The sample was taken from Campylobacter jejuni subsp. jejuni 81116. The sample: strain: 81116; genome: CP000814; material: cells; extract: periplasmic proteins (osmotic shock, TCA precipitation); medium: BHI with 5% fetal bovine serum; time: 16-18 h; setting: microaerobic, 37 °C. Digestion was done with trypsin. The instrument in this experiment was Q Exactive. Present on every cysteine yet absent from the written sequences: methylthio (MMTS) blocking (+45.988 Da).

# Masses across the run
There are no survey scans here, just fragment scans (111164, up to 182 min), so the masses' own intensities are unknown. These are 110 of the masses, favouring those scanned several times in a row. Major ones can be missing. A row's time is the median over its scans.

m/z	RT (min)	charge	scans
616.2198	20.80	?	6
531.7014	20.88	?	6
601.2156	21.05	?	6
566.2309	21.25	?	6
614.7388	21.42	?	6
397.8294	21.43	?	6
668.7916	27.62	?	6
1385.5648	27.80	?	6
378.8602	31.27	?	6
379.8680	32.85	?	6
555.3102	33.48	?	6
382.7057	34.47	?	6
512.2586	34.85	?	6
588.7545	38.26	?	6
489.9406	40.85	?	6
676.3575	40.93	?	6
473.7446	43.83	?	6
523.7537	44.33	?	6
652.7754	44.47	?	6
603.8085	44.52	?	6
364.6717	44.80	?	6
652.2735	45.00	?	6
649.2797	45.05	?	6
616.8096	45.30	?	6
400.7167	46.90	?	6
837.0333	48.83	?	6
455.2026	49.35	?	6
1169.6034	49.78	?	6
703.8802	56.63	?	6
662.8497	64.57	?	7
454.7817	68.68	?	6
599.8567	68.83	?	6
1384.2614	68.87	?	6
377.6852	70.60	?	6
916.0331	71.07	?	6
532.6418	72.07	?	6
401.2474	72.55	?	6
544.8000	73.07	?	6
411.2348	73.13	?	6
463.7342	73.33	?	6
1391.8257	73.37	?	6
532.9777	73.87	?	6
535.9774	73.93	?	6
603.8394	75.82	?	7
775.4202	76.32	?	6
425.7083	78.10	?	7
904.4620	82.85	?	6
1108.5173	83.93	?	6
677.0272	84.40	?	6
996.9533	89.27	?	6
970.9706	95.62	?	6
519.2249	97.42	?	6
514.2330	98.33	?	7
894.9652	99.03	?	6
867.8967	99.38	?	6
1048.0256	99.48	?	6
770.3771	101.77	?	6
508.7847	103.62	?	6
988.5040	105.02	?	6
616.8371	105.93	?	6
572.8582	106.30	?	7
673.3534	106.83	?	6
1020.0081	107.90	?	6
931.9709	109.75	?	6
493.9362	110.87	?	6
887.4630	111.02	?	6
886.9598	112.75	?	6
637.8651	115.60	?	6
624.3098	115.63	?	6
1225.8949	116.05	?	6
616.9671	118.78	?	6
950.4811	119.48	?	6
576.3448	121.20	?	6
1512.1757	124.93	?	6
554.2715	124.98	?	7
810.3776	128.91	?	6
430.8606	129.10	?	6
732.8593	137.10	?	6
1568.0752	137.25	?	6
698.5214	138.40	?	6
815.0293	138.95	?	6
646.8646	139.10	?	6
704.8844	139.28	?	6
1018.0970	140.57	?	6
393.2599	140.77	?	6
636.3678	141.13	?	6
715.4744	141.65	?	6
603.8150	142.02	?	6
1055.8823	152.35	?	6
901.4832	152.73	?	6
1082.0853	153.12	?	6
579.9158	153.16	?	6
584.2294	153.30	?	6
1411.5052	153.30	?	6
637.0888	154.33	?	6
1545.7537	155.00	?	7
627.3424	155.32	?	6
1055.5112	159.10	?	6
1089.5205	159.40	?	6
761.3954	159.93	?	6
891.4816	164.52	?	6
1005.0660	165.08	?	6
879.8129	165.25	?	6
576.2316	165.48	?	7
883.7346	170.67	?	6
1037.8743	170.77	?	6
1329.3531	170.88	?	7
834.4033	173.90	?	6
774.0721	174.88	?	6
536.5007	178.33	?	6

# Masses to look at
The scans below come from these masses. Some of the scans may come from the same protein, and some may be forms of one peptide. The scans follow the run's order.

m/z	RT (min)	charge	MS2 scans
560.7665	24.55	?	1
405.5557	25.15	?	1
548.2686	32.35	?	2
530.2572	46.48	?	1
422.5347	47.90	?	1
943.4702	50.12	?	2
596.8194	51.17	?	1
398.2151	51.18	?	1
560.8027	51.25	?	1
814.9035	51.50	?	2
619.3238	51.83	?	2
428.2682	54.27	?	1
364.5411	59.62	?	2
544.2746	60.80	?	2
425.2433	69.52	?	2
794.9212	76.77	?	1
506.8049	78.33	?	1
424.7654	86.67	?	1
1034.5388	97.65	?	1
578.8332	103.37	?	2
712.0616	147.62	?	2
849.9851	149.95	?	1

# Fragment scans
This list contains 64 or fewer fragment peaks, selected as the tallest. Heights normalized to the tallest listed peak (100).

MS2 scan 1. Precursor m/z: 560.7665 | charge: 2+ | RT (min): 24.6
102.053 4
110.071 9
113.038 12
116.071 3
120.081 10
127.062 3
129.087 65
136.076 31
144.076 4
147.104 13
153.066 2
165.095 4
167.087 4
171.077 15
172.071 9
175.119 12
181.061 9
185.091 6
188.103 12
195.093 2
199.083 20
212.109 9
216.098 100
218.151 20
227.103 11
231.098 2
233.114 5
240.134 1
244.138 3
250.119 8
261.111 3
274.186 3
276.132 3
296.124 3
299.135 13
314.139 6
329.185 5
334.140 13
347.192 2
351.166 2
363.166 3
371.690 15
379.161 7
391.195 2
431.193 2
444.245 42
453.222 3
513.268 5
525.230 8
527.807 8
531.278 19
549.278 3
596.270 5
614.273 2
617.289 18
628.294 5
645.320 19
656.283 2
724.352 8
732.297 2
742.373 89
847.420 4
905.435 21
Fragment ions: 216.098 is b2, 742.373 is y7, 444.245 is y4, 136.076 is immonium Y, 905.435 is y8, 218.151 is y2, 531.278 is y5, 645.320 is y6, 371.690 is y7 2+, 299.135 is internal-PNS, 188.103 is a2, 227.103 is internal-PE, 525.230 is internal-PNSPE, 379.161 is b3, 185.091 is internal-SP, 513.268 is y5-H2O, 596.270 is internal-PNSPEA, 329.185 is y3-H2O, 628.294 is y6-NH3, 453.222 is y8 2+, 347.192 is y3, 351.166 is a3
Proposed peptides:
1. TNYPNSPEAK: near certain
Source protein: Tetratricopeptide repeat protein (D0Y30_07540, A0A5T2BL90)

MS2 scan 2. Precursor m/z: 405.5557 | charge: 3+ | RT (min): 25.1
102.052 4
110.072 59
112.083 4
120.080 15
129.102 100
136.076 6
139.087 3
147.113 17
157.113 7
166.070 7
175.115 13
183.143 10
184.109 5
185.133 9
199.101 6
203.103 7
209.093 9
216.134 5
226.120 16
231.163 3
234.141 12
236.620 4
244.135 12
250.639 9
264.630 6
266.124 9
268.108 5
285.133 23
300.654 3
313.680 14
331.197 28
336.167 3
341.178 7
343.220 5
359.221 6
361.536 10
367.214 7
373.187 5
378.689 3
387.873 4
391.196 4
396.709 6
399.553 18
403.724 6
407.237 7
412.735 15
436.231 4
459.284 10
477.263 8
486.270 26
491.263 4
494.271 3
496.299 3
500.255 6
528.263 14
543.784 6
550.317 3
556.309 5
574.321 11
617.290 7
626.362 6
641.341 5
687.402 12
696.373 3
Fragment ions: 129.102 is y1-H2O, 110.072 is immonium H, 331.197 is y3, 486.270 is y8 2+, 285.133 is internal-FH, 399.553 is prec-H2O 3+, 147.113 is y1, 226.120 is b2-H2O, 412.735 is y7 2+, 120.080 is immonium F, 528.263 is b4, 687.402 is y6, 234.141 is y2, 574.321 is y5, 477.263 is y8-H2O 2+, 367.214 is y9 3+, 403.724 is y7-H2O 2+, 264.630 is b4 2+, 641.341 is b5, 556.309 is y5-H2O, 373.187 is b3-H2O, 216.134 is a2, 391.196 is b3, 491.263 is b8 2+, 550.317 is y9 2+, 494.271 is internal-HLDK, 378.689 is b6 2+
Proposed peptides:
1. DKFHLDKPSK: near certain
Source protein: Methionine adenosyltransferase (D1125_04570, A0A5Z0G4G9)

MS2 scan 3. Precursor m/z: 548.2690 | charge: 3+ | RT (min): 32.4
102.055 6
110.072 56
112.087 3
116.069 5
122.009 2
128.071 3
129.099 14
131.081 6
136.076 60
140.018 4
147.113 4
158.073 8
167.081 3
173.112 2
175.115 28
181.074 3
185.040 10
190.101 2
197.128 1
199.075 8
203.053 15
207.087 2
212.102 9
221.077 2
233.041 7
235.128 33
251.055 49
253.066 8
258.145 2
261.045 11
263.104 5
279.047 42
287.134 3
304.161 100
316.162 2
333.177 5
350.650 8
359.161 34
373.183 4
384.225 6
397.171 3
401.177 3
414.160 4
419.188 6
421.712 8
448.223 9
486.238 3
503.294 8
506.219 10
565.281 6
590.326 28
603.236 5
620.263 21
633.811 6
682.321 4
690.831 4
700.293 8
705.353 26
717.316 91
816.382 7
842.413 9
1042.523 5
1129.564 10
Fragment ions: 136.076 is immonium Y, 110.072 is immonium H, 590.326 is y6, 705.353 is y7, 1129.564 is y11, 842.413 is y8, 421.712 is y8 2+, 503.294 is y5, 633.811 is y12 2+, 565.281 is y11 2+, 1042.523 is y10, 690.831 is y13 2+, 682.321 is y13-NH3 2+, 112.087 is immonium R-NH3, 316.162 is y3-NH3, 258.145 is internal-SGL
Proposed peptides:
1. YVNHSSLHDSGLTGR: near certain
Source protein: Methionine adenosyltransferase (D1125_04570, A0A5Z0G4G9)

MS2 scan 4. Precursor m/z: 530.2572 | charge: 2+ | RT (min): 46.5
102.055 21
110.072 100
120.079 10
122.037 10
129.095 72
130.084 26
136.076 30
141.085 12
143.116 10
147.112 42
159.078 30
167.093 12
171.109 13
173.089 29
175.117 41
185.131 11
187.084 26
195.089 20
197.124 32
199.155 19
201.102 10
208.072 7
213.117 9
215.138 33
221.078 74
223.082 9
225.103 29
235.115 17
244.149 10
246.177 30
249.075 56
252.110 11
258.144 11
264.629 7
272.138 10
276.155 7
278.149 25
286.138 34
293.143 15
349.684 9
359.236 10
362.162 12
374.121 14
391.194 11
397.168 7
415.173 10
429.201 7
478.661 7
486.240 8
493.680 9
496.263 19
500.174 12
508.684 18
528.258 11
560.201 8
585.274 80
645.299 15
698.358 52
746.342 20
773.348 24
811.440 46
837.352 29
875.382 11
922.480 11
Fragment ions: 110.072 is immonium H, 585.274 is y5, 221.078 is a2, 249.075 is b2, 698.358 is y6, 811.440 is y7, 175.117 is y1, 102.055 is immonium E, 293.143 is y5 2+, 362.162 is b3, 528.258 is y4, 391.194 is y3, 349.684 is y6 2+, 264.629 is y4 2+
Proposed peptides:
1. CVLIGHSER: near certain
Source protein: Triosephosphate isomerase (tpiA, A0A5Y8ZBY6)

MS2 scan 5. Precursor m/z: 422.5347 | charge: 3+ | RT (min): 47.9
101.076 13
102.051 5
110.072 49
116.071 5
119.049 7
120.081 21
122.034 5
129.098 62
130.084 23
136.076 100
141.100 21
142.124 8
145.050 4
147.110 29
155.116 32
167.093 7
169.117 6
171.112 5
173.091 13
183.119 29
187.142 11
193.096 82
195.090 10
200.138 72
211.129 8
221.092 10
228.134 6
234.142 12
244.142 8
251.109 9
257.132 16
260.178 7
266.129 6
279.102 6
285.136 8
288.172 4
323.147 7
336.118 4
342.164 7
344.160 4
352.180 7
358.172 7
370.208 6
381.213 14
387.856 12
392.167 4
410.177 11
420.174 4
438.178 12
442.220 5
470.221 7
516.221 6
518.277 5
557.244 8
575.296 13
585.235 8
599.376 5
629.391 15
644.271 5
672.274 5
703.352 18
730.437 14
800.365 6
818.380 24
Fragment ions: 136.076 is immonium Y, 193.096 is internal-GY-CO, 200.138 is a2, 110.072 is immonium H, 147.110 is y1, 818.380 is y8, 130.084 is y1-NH3, 120.081 is immonium F, 703.352 is y7, 381.213 is y3, 575.296 is y5, 234.142 is y2, 221.092 is internal-GY, 285.136 is internal-HF, 352.180 is y7 2+, 323.147 is internal-GAGH, 800.365 is y8-H2O, 228.134 is b2, 518.277 is y4, 171.112 is internal-IG, 336.118 is internal-GYD
Proposed peptides:
1. NIGYDGAGHFSK: near certain
Source protein: Methionine adenosyltransferase (D1125_04570, A0A5Z0G4G9)

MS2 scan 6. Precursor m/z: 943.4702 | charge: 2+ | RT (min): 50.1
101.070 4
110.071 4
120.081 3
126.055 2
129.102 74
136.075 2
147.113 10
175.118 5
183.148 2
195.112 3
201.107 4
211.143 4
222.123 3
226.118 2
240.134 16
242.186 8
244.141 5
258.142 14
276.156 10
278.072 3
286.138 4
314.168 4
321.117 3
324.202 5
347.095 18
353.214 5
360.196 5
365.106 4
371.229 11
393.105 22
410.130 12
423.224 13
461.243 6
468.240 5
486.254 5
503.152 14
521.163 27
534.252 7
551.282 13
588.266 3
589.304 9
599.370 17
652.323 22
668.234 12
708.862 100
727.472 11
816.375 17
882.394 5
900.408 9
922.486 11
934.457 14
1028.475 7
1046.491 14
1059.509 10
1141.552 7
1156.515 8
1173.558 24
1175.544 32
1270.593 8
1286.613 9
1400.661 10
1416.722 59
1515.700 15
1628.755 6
Fragment ions: 1173.558 is y10, 240.134 is b2-H2O, 1515.700 is y13, 258.142 is b2, 934.457 is prec-H2O 2+, 371.229 is b3, 1059.509 is y9, 1400.661 is y12, 589.304 is y5, 1286.613 is y11, 1156.515 is y10-NH3, 461.243 is y4, 1628.755 is y14, 486.254 is b4, 360.196 is y3, 175.118 is y1, 468.240 is b4-H2O, 353.214 is b3-H2O, 101.070 is immonium Q
Proposed peptides:
1. EKLDNLNNENIQTNAR: near certain
Source protein: Tetratricopeptide repeat protein (D0Y30_07540, A0A5T2BL90)

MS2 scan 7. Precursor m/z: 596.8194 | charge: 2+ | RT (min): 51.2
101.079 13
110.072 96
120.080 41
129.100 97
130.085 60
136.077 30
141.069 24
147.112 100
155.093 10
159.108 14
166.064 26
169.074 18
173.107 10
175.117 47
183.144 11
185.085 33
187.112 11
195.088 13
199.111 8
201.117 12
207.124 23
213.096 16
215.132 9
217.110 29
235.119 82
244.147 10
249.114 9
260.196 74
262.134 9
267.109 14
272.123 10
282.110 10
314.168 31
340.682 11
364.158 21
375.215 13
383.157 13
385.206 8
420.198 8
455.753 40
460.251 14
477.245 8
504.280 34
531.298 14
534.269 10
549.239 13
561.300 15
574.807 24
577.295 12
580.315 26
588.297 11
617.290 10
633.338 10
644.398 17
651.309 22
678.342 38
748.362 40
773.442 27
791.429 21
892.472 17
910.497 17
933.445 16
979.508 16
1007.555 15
Fragment ions: 147.112 is y1, 129.100 is y1-H2O, 110.072 is immonium H, 260.196 is y2, 130.085 is y1-NH3, 455.753 is y8 2+, 504.280 is y9 2+, 773.442 is y7, 364.158 is internal-PHE, 644.398 is y6, 910.497 is y8, 933.445 is b9, 1007.555 is y9, 561.300 is y10 2+, 549.239 is b5, 272.123 is internal-GVD, 534.269 is internal-PHELG, 633.338 is internal-PHELGV, 420.198 is b4, 477.245 is internal-PHEL, 385.206 is internal-LGVD
Proposed peptides:
1. ANPHELGVDIK: near certain
Source protein: Methionine adenosyltransferase (D1125_04570, A0A5Z0G4G9)
Looks chimeric with: DPSTITSTVDR, charge 2, m/z 596.30; its peaks: 577.295 is y5, 678.342 is y6, 791.429 is y7, 892.472 is y8, 979.508 is y9

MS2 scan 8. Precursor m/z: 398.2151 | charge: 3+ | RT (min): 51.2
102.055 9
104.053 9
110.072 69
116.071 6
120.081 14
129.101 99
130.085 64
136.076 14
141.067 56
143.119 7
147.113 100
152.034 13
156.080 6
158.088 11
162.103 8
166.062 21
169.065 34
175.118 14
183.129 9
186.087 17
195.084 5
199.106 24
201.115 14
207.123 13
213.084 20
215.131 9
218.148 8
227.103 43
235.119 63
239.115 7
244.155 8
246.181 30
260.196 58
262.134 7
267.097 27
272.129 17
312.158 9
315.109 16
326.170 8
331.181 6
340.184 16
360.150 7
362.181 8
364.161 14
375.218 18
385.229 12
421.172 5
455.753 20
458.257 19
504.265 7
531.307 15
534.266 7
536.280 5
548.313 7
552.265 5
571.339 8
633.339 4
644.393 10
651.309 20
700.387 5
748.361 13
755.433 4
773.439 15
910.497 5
Same neutral mass as scan 7, in a different charge state and at about the same time. Shared peaks include that scan's y1, y2, y6, y7, y8 and y8 2+.
Fragment ions: 147.113 is y1, 129.101 is y1-H2O, 110.072 is immonium H, 130.085 is y1-NH3, 260.196 is y2, 455.753 is y8 2+, 186.087 is b2, 773.439 is y7, 364.161 is internal-PHE, 644.393 is y6, 102.055 is immonium E, 534.266 is internal-PHELG, 910.497 is y8, 755.433 is y7-H2O, 633.339 is internal-PHELGV
Proposed peptides:
1. ANPHELGVDIK: near certain
Source protein: Methionine adenosyltransferase (D1125_04570, A0A5Z0G4G9)

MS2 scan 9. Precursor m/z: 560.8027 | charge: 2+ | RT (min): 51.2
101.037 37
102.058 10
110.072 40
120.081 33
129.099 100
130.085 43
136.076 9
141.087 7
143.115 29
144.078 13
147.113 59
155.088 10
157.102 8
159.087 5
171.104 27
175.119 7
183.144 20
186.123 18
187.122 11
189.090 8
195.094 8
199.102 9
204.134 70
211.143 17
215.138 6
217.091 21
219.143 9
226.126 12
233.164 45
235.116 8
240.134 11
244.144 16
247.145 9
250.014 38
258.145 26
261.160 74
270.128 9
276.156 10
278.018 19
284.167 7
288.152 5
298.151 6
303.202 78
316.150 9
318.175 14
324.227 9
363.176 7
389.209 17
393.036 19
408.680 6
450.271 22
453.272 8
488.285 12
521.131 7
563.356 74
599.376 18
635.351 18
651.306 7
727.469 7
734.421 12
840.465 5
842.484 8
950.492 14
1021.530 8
Fragment ions: 261.160 is y2, 147.113 is y1, 130.085 is y1-NH3, 120.081 is immonium F, 258.145 is b3, 635.351 is y6, 389.209 is y4, 318.175 is y3, 950.492 is y9, 488.285 is y5, 734.421 is y7, 240.134 is b3-H2O, 316.150 is internal-SEV, 1021.530 is y10
Proposed peptides:
1. VASEVFVAGNK: near certain
Source protein: Methionine adenosyltransferase (D1125_04570, A0A5Z0G4G9)

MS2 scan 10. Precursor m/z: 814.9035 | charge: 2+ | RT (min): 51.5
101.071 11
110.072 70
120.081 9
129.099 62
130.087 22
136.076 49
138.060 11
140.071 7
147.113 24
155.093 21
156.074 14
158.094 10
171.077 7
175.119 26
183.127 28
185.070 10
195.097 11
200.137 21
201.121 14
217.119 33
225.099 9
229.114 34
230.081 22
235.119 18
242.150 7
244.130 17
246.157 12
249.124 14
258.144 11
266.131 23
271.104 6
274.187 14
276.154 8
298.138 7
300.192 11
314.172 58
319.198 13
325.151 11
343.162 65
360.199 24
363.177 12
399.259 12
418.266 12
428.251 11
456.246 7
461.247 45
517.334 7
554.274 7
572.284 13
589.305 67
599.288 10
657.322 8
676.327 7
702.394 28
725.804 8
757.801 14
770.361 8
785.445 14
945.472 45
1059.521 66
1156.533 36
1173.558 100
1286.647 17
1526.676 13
Against scan 6, the neutral mass is about 257.13 Da lighter. Recurring here: scan 6's y1, y3, y4, y5, y9 and y10.
Fragment ions: 1173.558 is y10, 589.305 is y5, 1059.521 is y9, 343.162 is b3, 461.247 is y4, 945.472 is y8, 1156.533 is y10-NH3, 702.394 is y6, 175.119 is y1, 360.199 is y3, 1286.647 is y11, 201.121 is a2, 572.284 is y5-NH3, 246.157 is y2, 325.151 is b3-H2O, 101.071 is immonium Q, 428.251 is a4, 158.094 is y1-NH3, 456.246 is b4, 242.150 is internal-IQ
Proposed peptides:
1. LDNLNNENIQTNAR: near certain
Source protein: Tetratricopeptide repeat protein (D0Y30_07540, A0A5T2BL90)

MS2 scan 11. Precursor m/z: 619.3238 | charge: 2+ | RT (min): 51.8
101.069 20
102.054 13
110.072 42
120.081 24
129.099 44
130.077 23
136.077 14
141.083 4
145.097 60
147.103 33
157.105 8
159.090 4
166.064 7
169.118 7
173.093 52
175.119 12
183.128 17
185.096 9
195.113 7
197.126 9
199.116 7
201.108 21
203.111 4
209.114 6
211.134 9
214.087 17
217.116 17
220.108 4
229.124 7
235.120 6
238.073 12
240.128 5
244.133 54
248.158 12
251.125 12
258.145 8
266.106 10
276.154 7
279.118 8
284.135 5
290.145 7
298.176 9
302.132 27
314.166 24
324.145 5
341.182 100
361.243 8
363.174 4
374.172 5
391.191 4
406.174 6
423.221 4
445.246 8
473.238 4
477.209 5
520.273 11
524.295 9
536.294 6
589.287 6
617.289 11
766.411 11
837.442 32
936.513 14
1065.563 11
Fragment ions: 145.097 is a2, 173.093 is b2, 837.442 is y7, 302.132 is b3, 136.077 is immonium Y, 936.513 is y8, 102.054 is immonium E, 248.158 is y2, 1065.563 is y9, 766.411 is y6, 361.243 is y3, 406.174 is internal-NQY, 477.209 is internal-ANQY
Proposed peptides:
1. TAEVANQYLTK: near certain
Source protein: Single-stranded DNA-binding protein (ssb, O69302)

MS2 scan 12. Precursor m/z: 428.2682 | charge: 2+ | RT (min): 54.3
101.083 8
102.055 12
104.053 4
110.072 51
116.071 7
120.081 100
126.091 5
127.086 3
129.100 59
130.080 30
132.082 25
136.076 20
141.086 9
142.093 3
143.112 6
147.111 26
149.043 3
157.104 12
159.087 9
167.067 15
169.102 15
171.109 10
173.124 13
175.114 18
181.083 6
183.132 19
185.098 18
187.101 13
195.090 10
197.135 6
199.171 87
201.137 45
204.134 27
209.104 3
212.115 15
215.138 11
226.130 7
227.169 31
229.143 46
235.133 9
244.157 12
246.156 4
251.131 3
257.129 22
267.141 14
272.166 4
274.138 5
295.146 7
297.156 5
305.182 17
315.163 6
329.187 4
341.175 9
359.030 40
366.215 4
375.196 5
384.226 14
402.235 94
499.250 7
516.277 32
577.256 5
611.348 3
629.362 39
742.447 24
Fragment ions: 402.235 is y4, 629.362 is y6, 516.277 is y5, 204.134 is y2, 147.111 is y1, 742.447 is y7, 305.182 is y3, 384.226 is y4-H2O, 499.250 is y5-NH3, 611.348 is y6-H2O
Proposed peptides:
1. ILINPTGK: near certain
Source protein: Methionine adenosyltransferase (D1125_04570, A0A5Z0G4G9)

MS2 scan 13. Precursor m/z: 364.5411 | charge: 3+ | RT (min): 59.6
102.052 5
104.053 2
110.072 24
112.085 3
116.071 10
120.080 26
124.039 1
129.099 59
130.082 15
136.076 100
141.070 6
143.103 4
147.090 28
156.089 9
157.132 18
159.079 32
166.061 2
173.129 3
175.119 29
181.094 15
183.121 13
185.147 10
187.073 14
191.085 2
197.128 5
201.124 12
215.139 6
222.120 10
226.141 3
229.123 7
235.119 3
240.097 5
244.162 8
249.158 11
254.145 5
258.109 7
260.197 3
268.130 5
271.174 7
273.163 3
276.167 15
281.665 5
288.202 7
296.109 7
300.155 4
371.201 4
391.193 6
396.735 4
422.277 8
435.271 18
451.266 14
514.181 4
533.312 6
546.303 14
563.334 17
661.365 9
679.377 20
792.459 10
Fragment ions: 120.080 is immonium F, 679.377 is y5, 201.124 is a2, 792.459 is y6, 661.365 is y5-H2O, 422.277 is y3, 229.123 is b2, 533.312 is y4-NH3, 300.155 is b3, 396.735 is y6 2+
Proposed peptides:
1. LDALEQFKK: likely
Source protein: Methionine adenosyltransferase (D1125_04570, A0A5Z0G4G9), if the peptide is right

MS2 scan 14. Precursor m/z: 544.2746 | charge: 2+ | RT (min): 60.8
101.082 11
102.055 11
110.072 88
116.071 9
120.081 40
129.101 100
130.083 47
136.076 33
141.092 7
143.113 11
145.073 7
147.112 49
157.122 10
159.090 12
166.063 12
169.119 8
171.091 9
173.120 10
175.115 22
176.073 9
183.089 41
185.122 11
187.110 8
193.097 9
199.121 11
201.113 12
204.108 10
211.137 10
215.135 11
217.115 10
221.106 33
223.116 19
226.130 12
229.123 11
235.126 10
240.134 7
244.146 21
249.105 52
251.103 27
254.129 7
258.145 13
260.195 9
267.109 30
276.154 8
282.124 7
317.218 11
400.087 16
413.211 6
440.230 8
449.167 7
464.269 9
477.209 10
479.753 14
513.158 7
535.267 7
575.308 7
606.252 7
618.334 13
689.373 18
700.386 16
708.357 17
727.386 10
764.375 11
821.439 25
Fragment ions: 129.101 is y1-H2O, 110.072 is immonium H, 147.112 is y1, 120.081 is immonium F, 267.109 is b2, 821.439 is y7, 708.357 is y6, 479.753 is y8 2+, 102.055 is a1, 317.218 is y3, 477.209 is b4-H2O, 260.195 is y2, 449.167 is internal-DEFG, 606.252 is b5-H2O, 535.267 is prec-H2O 2+
Proposed peptides:
1. EHLDEFGIK: near certain
Source protein: Triosephosphate isomerase (tpiA, A0A5Y8ZBY6)

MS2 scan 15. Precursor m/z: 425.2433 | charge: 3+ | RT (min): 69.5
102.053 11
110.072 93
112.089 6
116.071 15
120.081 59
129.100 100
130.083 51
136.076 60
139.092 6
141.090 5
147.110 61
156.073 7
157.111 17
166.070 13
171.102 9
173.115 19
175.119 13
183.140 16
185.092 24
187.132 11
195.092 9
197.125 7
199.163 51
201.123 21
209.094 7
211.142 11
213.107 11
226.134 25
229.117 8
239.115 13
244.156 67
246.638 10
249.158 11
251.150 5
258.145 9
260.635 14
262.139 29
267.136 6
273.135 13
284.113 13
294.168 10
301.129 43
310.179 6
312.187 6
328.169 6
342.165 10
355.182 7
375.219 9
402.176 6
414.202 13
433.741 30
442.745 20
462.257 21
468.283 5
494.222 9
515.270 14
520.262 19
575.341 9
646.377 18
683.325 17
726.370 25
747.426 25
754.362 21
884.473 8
Fragment ions: 110.072 is immonium H, 147.110 is y1, 136.076 is immonium Y, 433.741 is y8-H2O 2+, 262.139 is y2, 747.426 is y7, 462.257 is y4, 442.745 is y8 2+, 646.377 is y6, 515.270 is y9-H2O 2+, 375.219 is y3, 575.341 is y5, 884.473 is y8, 402.176 is internal-YHT
Proposed peptides:
1. LLYHTAISLDK: near certain
Source protein: Tetratricopeptide repeat protein (D0Y30_07540, A0A5T2BL90)

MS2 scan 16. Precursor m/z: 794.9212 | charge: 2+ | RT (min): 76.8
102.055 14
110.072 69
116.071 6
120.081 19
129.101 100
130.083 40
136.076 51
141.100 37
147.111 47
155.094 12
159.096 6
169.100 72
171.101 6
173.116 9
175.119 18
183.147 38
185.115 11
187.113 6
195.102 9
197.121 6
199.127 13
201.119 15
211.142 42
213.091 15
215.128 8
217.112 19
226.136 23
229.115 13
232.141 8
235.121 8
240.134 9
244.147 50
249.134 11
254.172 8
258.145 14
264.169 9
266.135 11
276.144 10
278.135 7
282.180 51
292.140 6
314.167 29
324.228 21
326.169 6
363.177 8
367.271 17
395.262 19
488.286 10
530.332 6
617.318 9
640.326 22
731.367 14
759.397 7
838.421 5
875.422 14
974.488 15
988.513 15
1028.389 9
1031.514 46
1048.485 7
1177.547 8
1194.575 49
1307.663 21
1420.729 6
Fragment ions: 129.101 is y1-H2O, 169.100 is b2, 136.076 is immonium Y, 282.180 is b3, 1194.575 is y11, 147.111 is y1, 1031.514 is y10, 141.100 is a2, 324.228 is internal-PLL, 1307.663 is y12, 395.262 is b4, 367.271 is a4, 974.488 is y9, 731.367 is y6, 102.055 is immonium E, 488.286 is y4, 264.169 is b3-H2O, 617.318 is y5, 1177.547 is y11-NH3, 759.397 is b8, 1420.729 is y13
Proposed peptides:
1. APLLYGGSVNENNIK: near certain
Source protein: Triosephosphate isomerase (tpiA, A0A5Y8ZBY6)

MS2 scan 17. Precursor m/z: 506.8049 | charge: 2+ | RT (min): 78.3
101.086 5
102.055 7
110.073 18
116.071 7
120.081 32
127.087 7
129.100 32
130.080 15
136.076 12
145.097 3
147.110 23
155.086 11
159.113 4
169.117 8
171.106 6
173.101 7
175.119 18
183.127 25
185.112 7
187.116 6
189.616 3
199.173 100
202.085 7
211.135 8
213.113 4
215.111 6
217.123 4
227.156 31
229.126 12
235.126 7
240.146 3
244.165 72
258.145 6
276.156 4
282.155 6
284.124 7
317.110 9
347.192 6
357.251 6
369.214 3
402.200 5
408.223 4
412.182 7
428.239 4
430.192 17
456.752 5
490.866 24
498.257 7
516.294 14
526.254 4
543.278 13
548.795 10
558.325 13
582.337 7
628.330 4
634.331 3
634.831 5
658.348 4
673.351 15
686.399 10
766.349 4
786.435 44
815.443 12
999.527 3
Fragment ions: 244.165 is y2, 786.435 is y7, 147.110 is y1, 430.192 is internal-LDSN, 673.351 is y6, 558.325 is y5, 317.110 is internal-DSN, 357.251 is y3
Proposed peptides:
1. LILDSNLPK: very likely
Source protein: Methionine adenosyltransferase (D1125_04570, A0A5Z0G4G9)

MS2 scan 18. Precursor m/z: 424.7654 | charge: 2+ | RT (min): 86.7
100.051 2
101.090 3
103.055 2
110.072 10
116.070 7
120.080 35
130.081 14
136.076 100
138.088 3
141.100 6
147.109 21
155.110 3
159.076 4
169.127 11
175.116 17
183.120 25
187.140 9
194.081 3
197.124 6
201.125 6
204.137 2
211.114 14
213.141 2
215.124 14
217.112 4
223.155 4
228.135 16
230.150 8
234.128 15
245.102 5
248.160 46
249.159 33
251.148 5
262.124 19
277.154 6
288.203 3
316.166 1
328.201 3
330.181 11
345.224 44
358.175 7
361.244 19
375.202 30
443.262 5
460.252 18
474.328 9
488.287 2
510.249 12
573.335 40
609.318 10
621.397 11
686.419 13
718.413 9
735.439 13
Fragment ions: 248.160 is y2, 120.080 is immonium F, 375.202 is b3, 361.244 is y3, 228.135 is b2, 735.439 is y6, 621.397 is y5, 474.328 is y4, 718.413 is y6-NH3, 230.150 is y2-H2O, 358.175 is b3-NH3, 488.287 is b4
Proposed peptides:
1. LNFLITK: very likely
Source protein: Tetratricopeptide repeat protein (D0Y30_07540, A0A5T2BL90)

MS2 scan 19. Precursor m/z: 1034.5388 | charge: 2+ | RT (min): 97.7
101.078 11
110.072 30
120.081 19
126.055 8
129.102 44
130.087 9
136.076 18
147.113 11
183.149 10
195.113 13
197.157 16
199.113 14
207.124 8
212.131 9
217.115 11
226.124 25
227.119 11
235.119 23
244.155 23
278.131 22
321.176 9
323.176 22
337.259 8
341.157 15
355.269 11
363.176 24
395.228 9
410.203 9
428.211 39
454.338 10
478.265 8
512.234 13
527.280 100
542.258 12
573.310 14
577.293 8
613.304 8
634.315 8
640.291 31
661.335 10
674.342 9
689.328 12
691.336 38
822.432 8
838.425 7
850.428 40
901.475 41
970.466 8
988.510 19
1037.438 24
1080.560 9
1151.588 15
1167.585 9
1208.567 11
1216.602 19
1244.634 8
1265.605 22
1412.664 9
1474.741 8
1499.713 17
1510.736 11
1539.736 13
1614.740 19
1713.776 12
Fragment ions: 129.102 is y1-H2O, 901.475 is y10, 691.336 is y8, 1265.605 is y14, 120.081 is immonium F, 988.510 is y11, 1614.740 is y17, 136.076 is immonium Y, 1499.713 is y16, 1151.588 is y12, 1713.776 is y18, 147.113 is y1, 355.269 is b3, 217.115 is y2-NH3, 1208.567 is y13, 454.338 is b4, 1080.560 is b10, 321.176 is y3, 1412.664 is y15, 1167.585 is b11, 130.087 is y1-NH3, 634.315 is y7, 577.293 is y6, 1474.741 is b15-NH3, 337.259 is b3-H2O
Proposed peptides:
1. KLIVDSFGGYSPIGGGAQSSK: near certain
Source protein: Methionine adenosyltransferase (D1125_04570, A0A5Z0G4G9)

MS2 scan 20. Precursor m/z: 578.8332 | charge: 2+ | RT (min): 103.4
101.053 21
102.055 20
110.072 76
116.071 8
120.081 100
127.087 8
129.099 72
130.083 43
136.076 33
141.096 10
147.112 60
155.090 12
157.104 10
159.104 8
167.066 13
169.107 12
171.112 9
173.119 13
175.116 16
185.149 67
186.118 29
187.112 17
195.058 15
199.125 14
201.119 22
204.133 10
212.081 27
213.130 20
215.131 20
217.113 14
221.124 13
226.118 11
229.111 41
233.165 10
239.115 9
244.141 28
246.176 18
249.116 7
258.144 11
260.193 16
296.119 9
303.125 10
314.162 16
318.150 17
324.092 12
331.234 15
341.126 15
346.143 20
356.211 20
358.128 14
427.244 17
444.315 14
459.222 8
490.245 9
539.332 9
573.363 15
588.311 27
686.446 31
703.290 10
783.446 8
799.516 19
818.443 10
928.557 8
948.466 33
Fragment ions: 147.112 is y1, 686.446 is y6, 102.055 is immonium E, 799.516 is y7, 260.193 is y2, 573.363 is y5, 331.234 is y3, 444.315 is y4, 358.128 is b3, 928.557 is y8
Proposed peptides:
1. NNEILELAIK: very likely
Source protein: Tetratricopeptide repeat protein (D0Y30_07540, A0A5T2BL90)

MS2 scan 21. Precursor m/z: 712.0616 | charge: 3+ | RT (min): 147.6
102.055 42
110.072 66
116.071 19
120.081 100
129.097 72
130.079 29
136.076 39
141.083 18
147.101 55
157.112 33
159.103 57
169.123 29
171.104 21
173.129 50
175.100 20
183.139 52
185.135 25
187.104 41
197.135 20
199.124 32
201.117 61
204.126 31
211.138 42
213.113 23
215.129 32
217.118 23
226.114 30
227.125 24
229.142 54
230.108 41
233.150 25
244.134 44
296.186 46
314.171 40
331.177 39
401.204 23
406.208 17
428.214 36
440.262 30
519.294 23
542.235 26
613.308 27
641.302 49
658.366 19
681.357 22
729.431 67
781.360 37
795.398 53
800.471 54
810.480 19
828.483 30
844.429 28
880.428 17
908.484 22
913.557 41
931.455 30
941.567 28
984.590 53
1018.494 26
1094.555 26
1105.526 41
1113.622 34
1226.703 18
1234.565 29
Fragment ions: 795.398 is y7, 102.055 is immonium E, 136.076 is immonium Y, 828.483 is b8, 941.567 is b9, 1094.555 is y10, 217.118 is y2-NH3, 908.484 is y8, 681.357 is y6, 810.480 is b8-H2O, 1226.703 is b12
Proposed peptides:
1. KVLAELSSLVDAINANYVSK: very likely
Source protein: Tetratricopeptide repeat protein (D0Y30_07540, A0A5T2BL90)

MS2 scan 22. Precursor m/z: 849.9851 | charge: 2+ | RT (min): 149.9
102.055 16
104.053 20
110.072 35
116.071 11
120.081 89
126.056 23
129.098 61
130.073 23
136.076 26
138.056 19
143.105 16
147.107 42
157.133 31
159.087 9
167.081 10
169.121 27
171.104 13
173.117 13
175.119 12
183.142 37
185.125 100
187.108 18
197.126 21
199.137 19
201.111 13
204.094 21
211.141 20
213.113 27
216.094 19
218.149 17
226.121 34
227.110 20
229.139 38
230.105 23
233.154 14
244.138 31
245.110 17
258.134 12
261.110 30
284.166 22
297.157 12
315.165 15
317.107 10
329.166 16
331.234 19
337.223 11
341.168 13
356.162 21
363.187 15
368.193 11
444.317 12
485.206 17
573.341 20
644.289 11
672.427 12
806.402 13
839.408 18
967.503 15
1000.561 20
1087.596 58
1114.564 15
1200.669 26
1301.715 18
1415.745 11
Fragment ions: 185.125 is b2, 1087.596 is y10, 157.133 is a2, 1200.669 is y11, 1000.561 is y9, 331.234 is y3, 1301.715 is y12, 218.149 is y2, 102.055 is immonium E, 315.165 is internal-VNT, 297.157 is internal-VNT-H2O, 672.427 is y6, 444.317 is y4, 317.107 is internal-SND
Proposed peptides:
1. IAVNTLSNDVVEILAK: near certain
Source protein: Beta-ketoacyl-[acyl-carrier-protein] synthase III (fabH, A8FKB7)

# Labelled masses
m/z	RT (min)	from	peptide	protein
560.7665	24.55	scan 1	TNYPNSPEAK	Tetratricopeptide repeat protein (A0A5T2BL90)
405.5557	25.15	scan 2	DKFHLDKPSK	Methionine adenosyltransferase (A0A5Z0G4G9)
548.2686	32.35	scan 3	YVNHSSLHDSGLTGR	Methionine adenosyltransferase (A0A5Z0G4G9)
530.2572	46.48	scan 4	CVLIGHSER	tpiA
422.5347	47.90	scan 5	NIGYDGAGHFSK	Methionine adenosyltransferase (A0A5Z0G4G9)
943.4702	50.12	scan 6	EKLDNLNNENIQTNAR	Tetratricopeptide repeat protein (A0A5T2BL90)
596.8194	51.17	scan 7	ANPHELGVDIK	Methionine adenosyltransferase (A0A5Z0G4G9)
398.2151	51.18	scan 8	ANPHELGVDIK	Methionine adenosyltransferase (A0A5Z0G4G9)
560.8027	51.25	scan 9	VASEVFVAGNK	Methionine adenosyltransferase (A0A5Z0G4G9)
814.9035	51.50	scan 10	LDNLNNENIQTNAR	Tetratricopeptide repeat protein (A0A5T2BL90)
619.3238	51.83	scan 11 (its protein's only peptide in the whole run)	TAEVANQYLTK	ssb (rests on one peptide)
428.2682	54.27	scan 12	ILINPTGK	Methionine adenosyltransferase (A0A5Z0G4G9)
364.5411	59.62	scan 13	LDALEQFKK (uncertain)	Methionine adenosyltransferase (A0A5Z0G4G9), if the peptide is right
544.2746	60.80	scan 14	EHLDEFGIK	tpiA
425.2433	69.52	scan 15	LLYHTAISLDK	Tetratricopeptide repeat protein (A0A5T2BL90)
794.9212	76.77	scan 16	APLLYGGSVNENNIK	tpiA
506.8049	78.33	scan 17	LILDSNLPK	Methionine adenosyltransferase (A0A5Z0G4G9)
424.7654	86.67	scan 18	LNFLITK	Tetratricopeptide repeat protein (A0A5T2BL90)
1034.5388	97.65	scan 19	KLIVDSFGGYSPIGGGAQSSK	Methionine adenosyltransferase (A0A5Z0G4G9)
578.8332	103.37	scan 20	NNEILELAIK	Tetratricopeptide repeat protein (A0A5T2BL90)
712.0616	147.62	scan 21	KVLAELSSLVDAINANYVSK	Tetratricopeptide repeat protein (A0A5T2BL90)
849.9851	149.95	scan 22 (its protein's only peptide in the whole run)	IAVNTLSNDVVEILAK	fabH (rests on one peptide)

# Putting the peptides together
- Scans 1, 6, 10, 15, 18, 20 and 21: 7 peptides of Tetratricopeptide repeat protein (D0Y30_07540, A0A5T2BL90). These scans cover residues 44-59, 129-148, 201-210, 224-230, 274-284 and 300-309 of its 315 residues.
- Scans 2, 3, 5, 7, 8, 9, 12, 17 and 19: 8 peptides of Methionine adenosyltransferase (D1125_04570, A0A5Z0G4G9). These scans cover residues 38-48, 76-87, 160-170, 216-224, 234-277 and 355-364 of its 398 residues. Scan 13 may belong here too.
- Scans 4, 14 and 16: 3 peptides of Triosephosphate isomerase (tpiA, A0A5Y8ZBY6). These scans cover residues 72-89 and 180-194 of its 223 residues.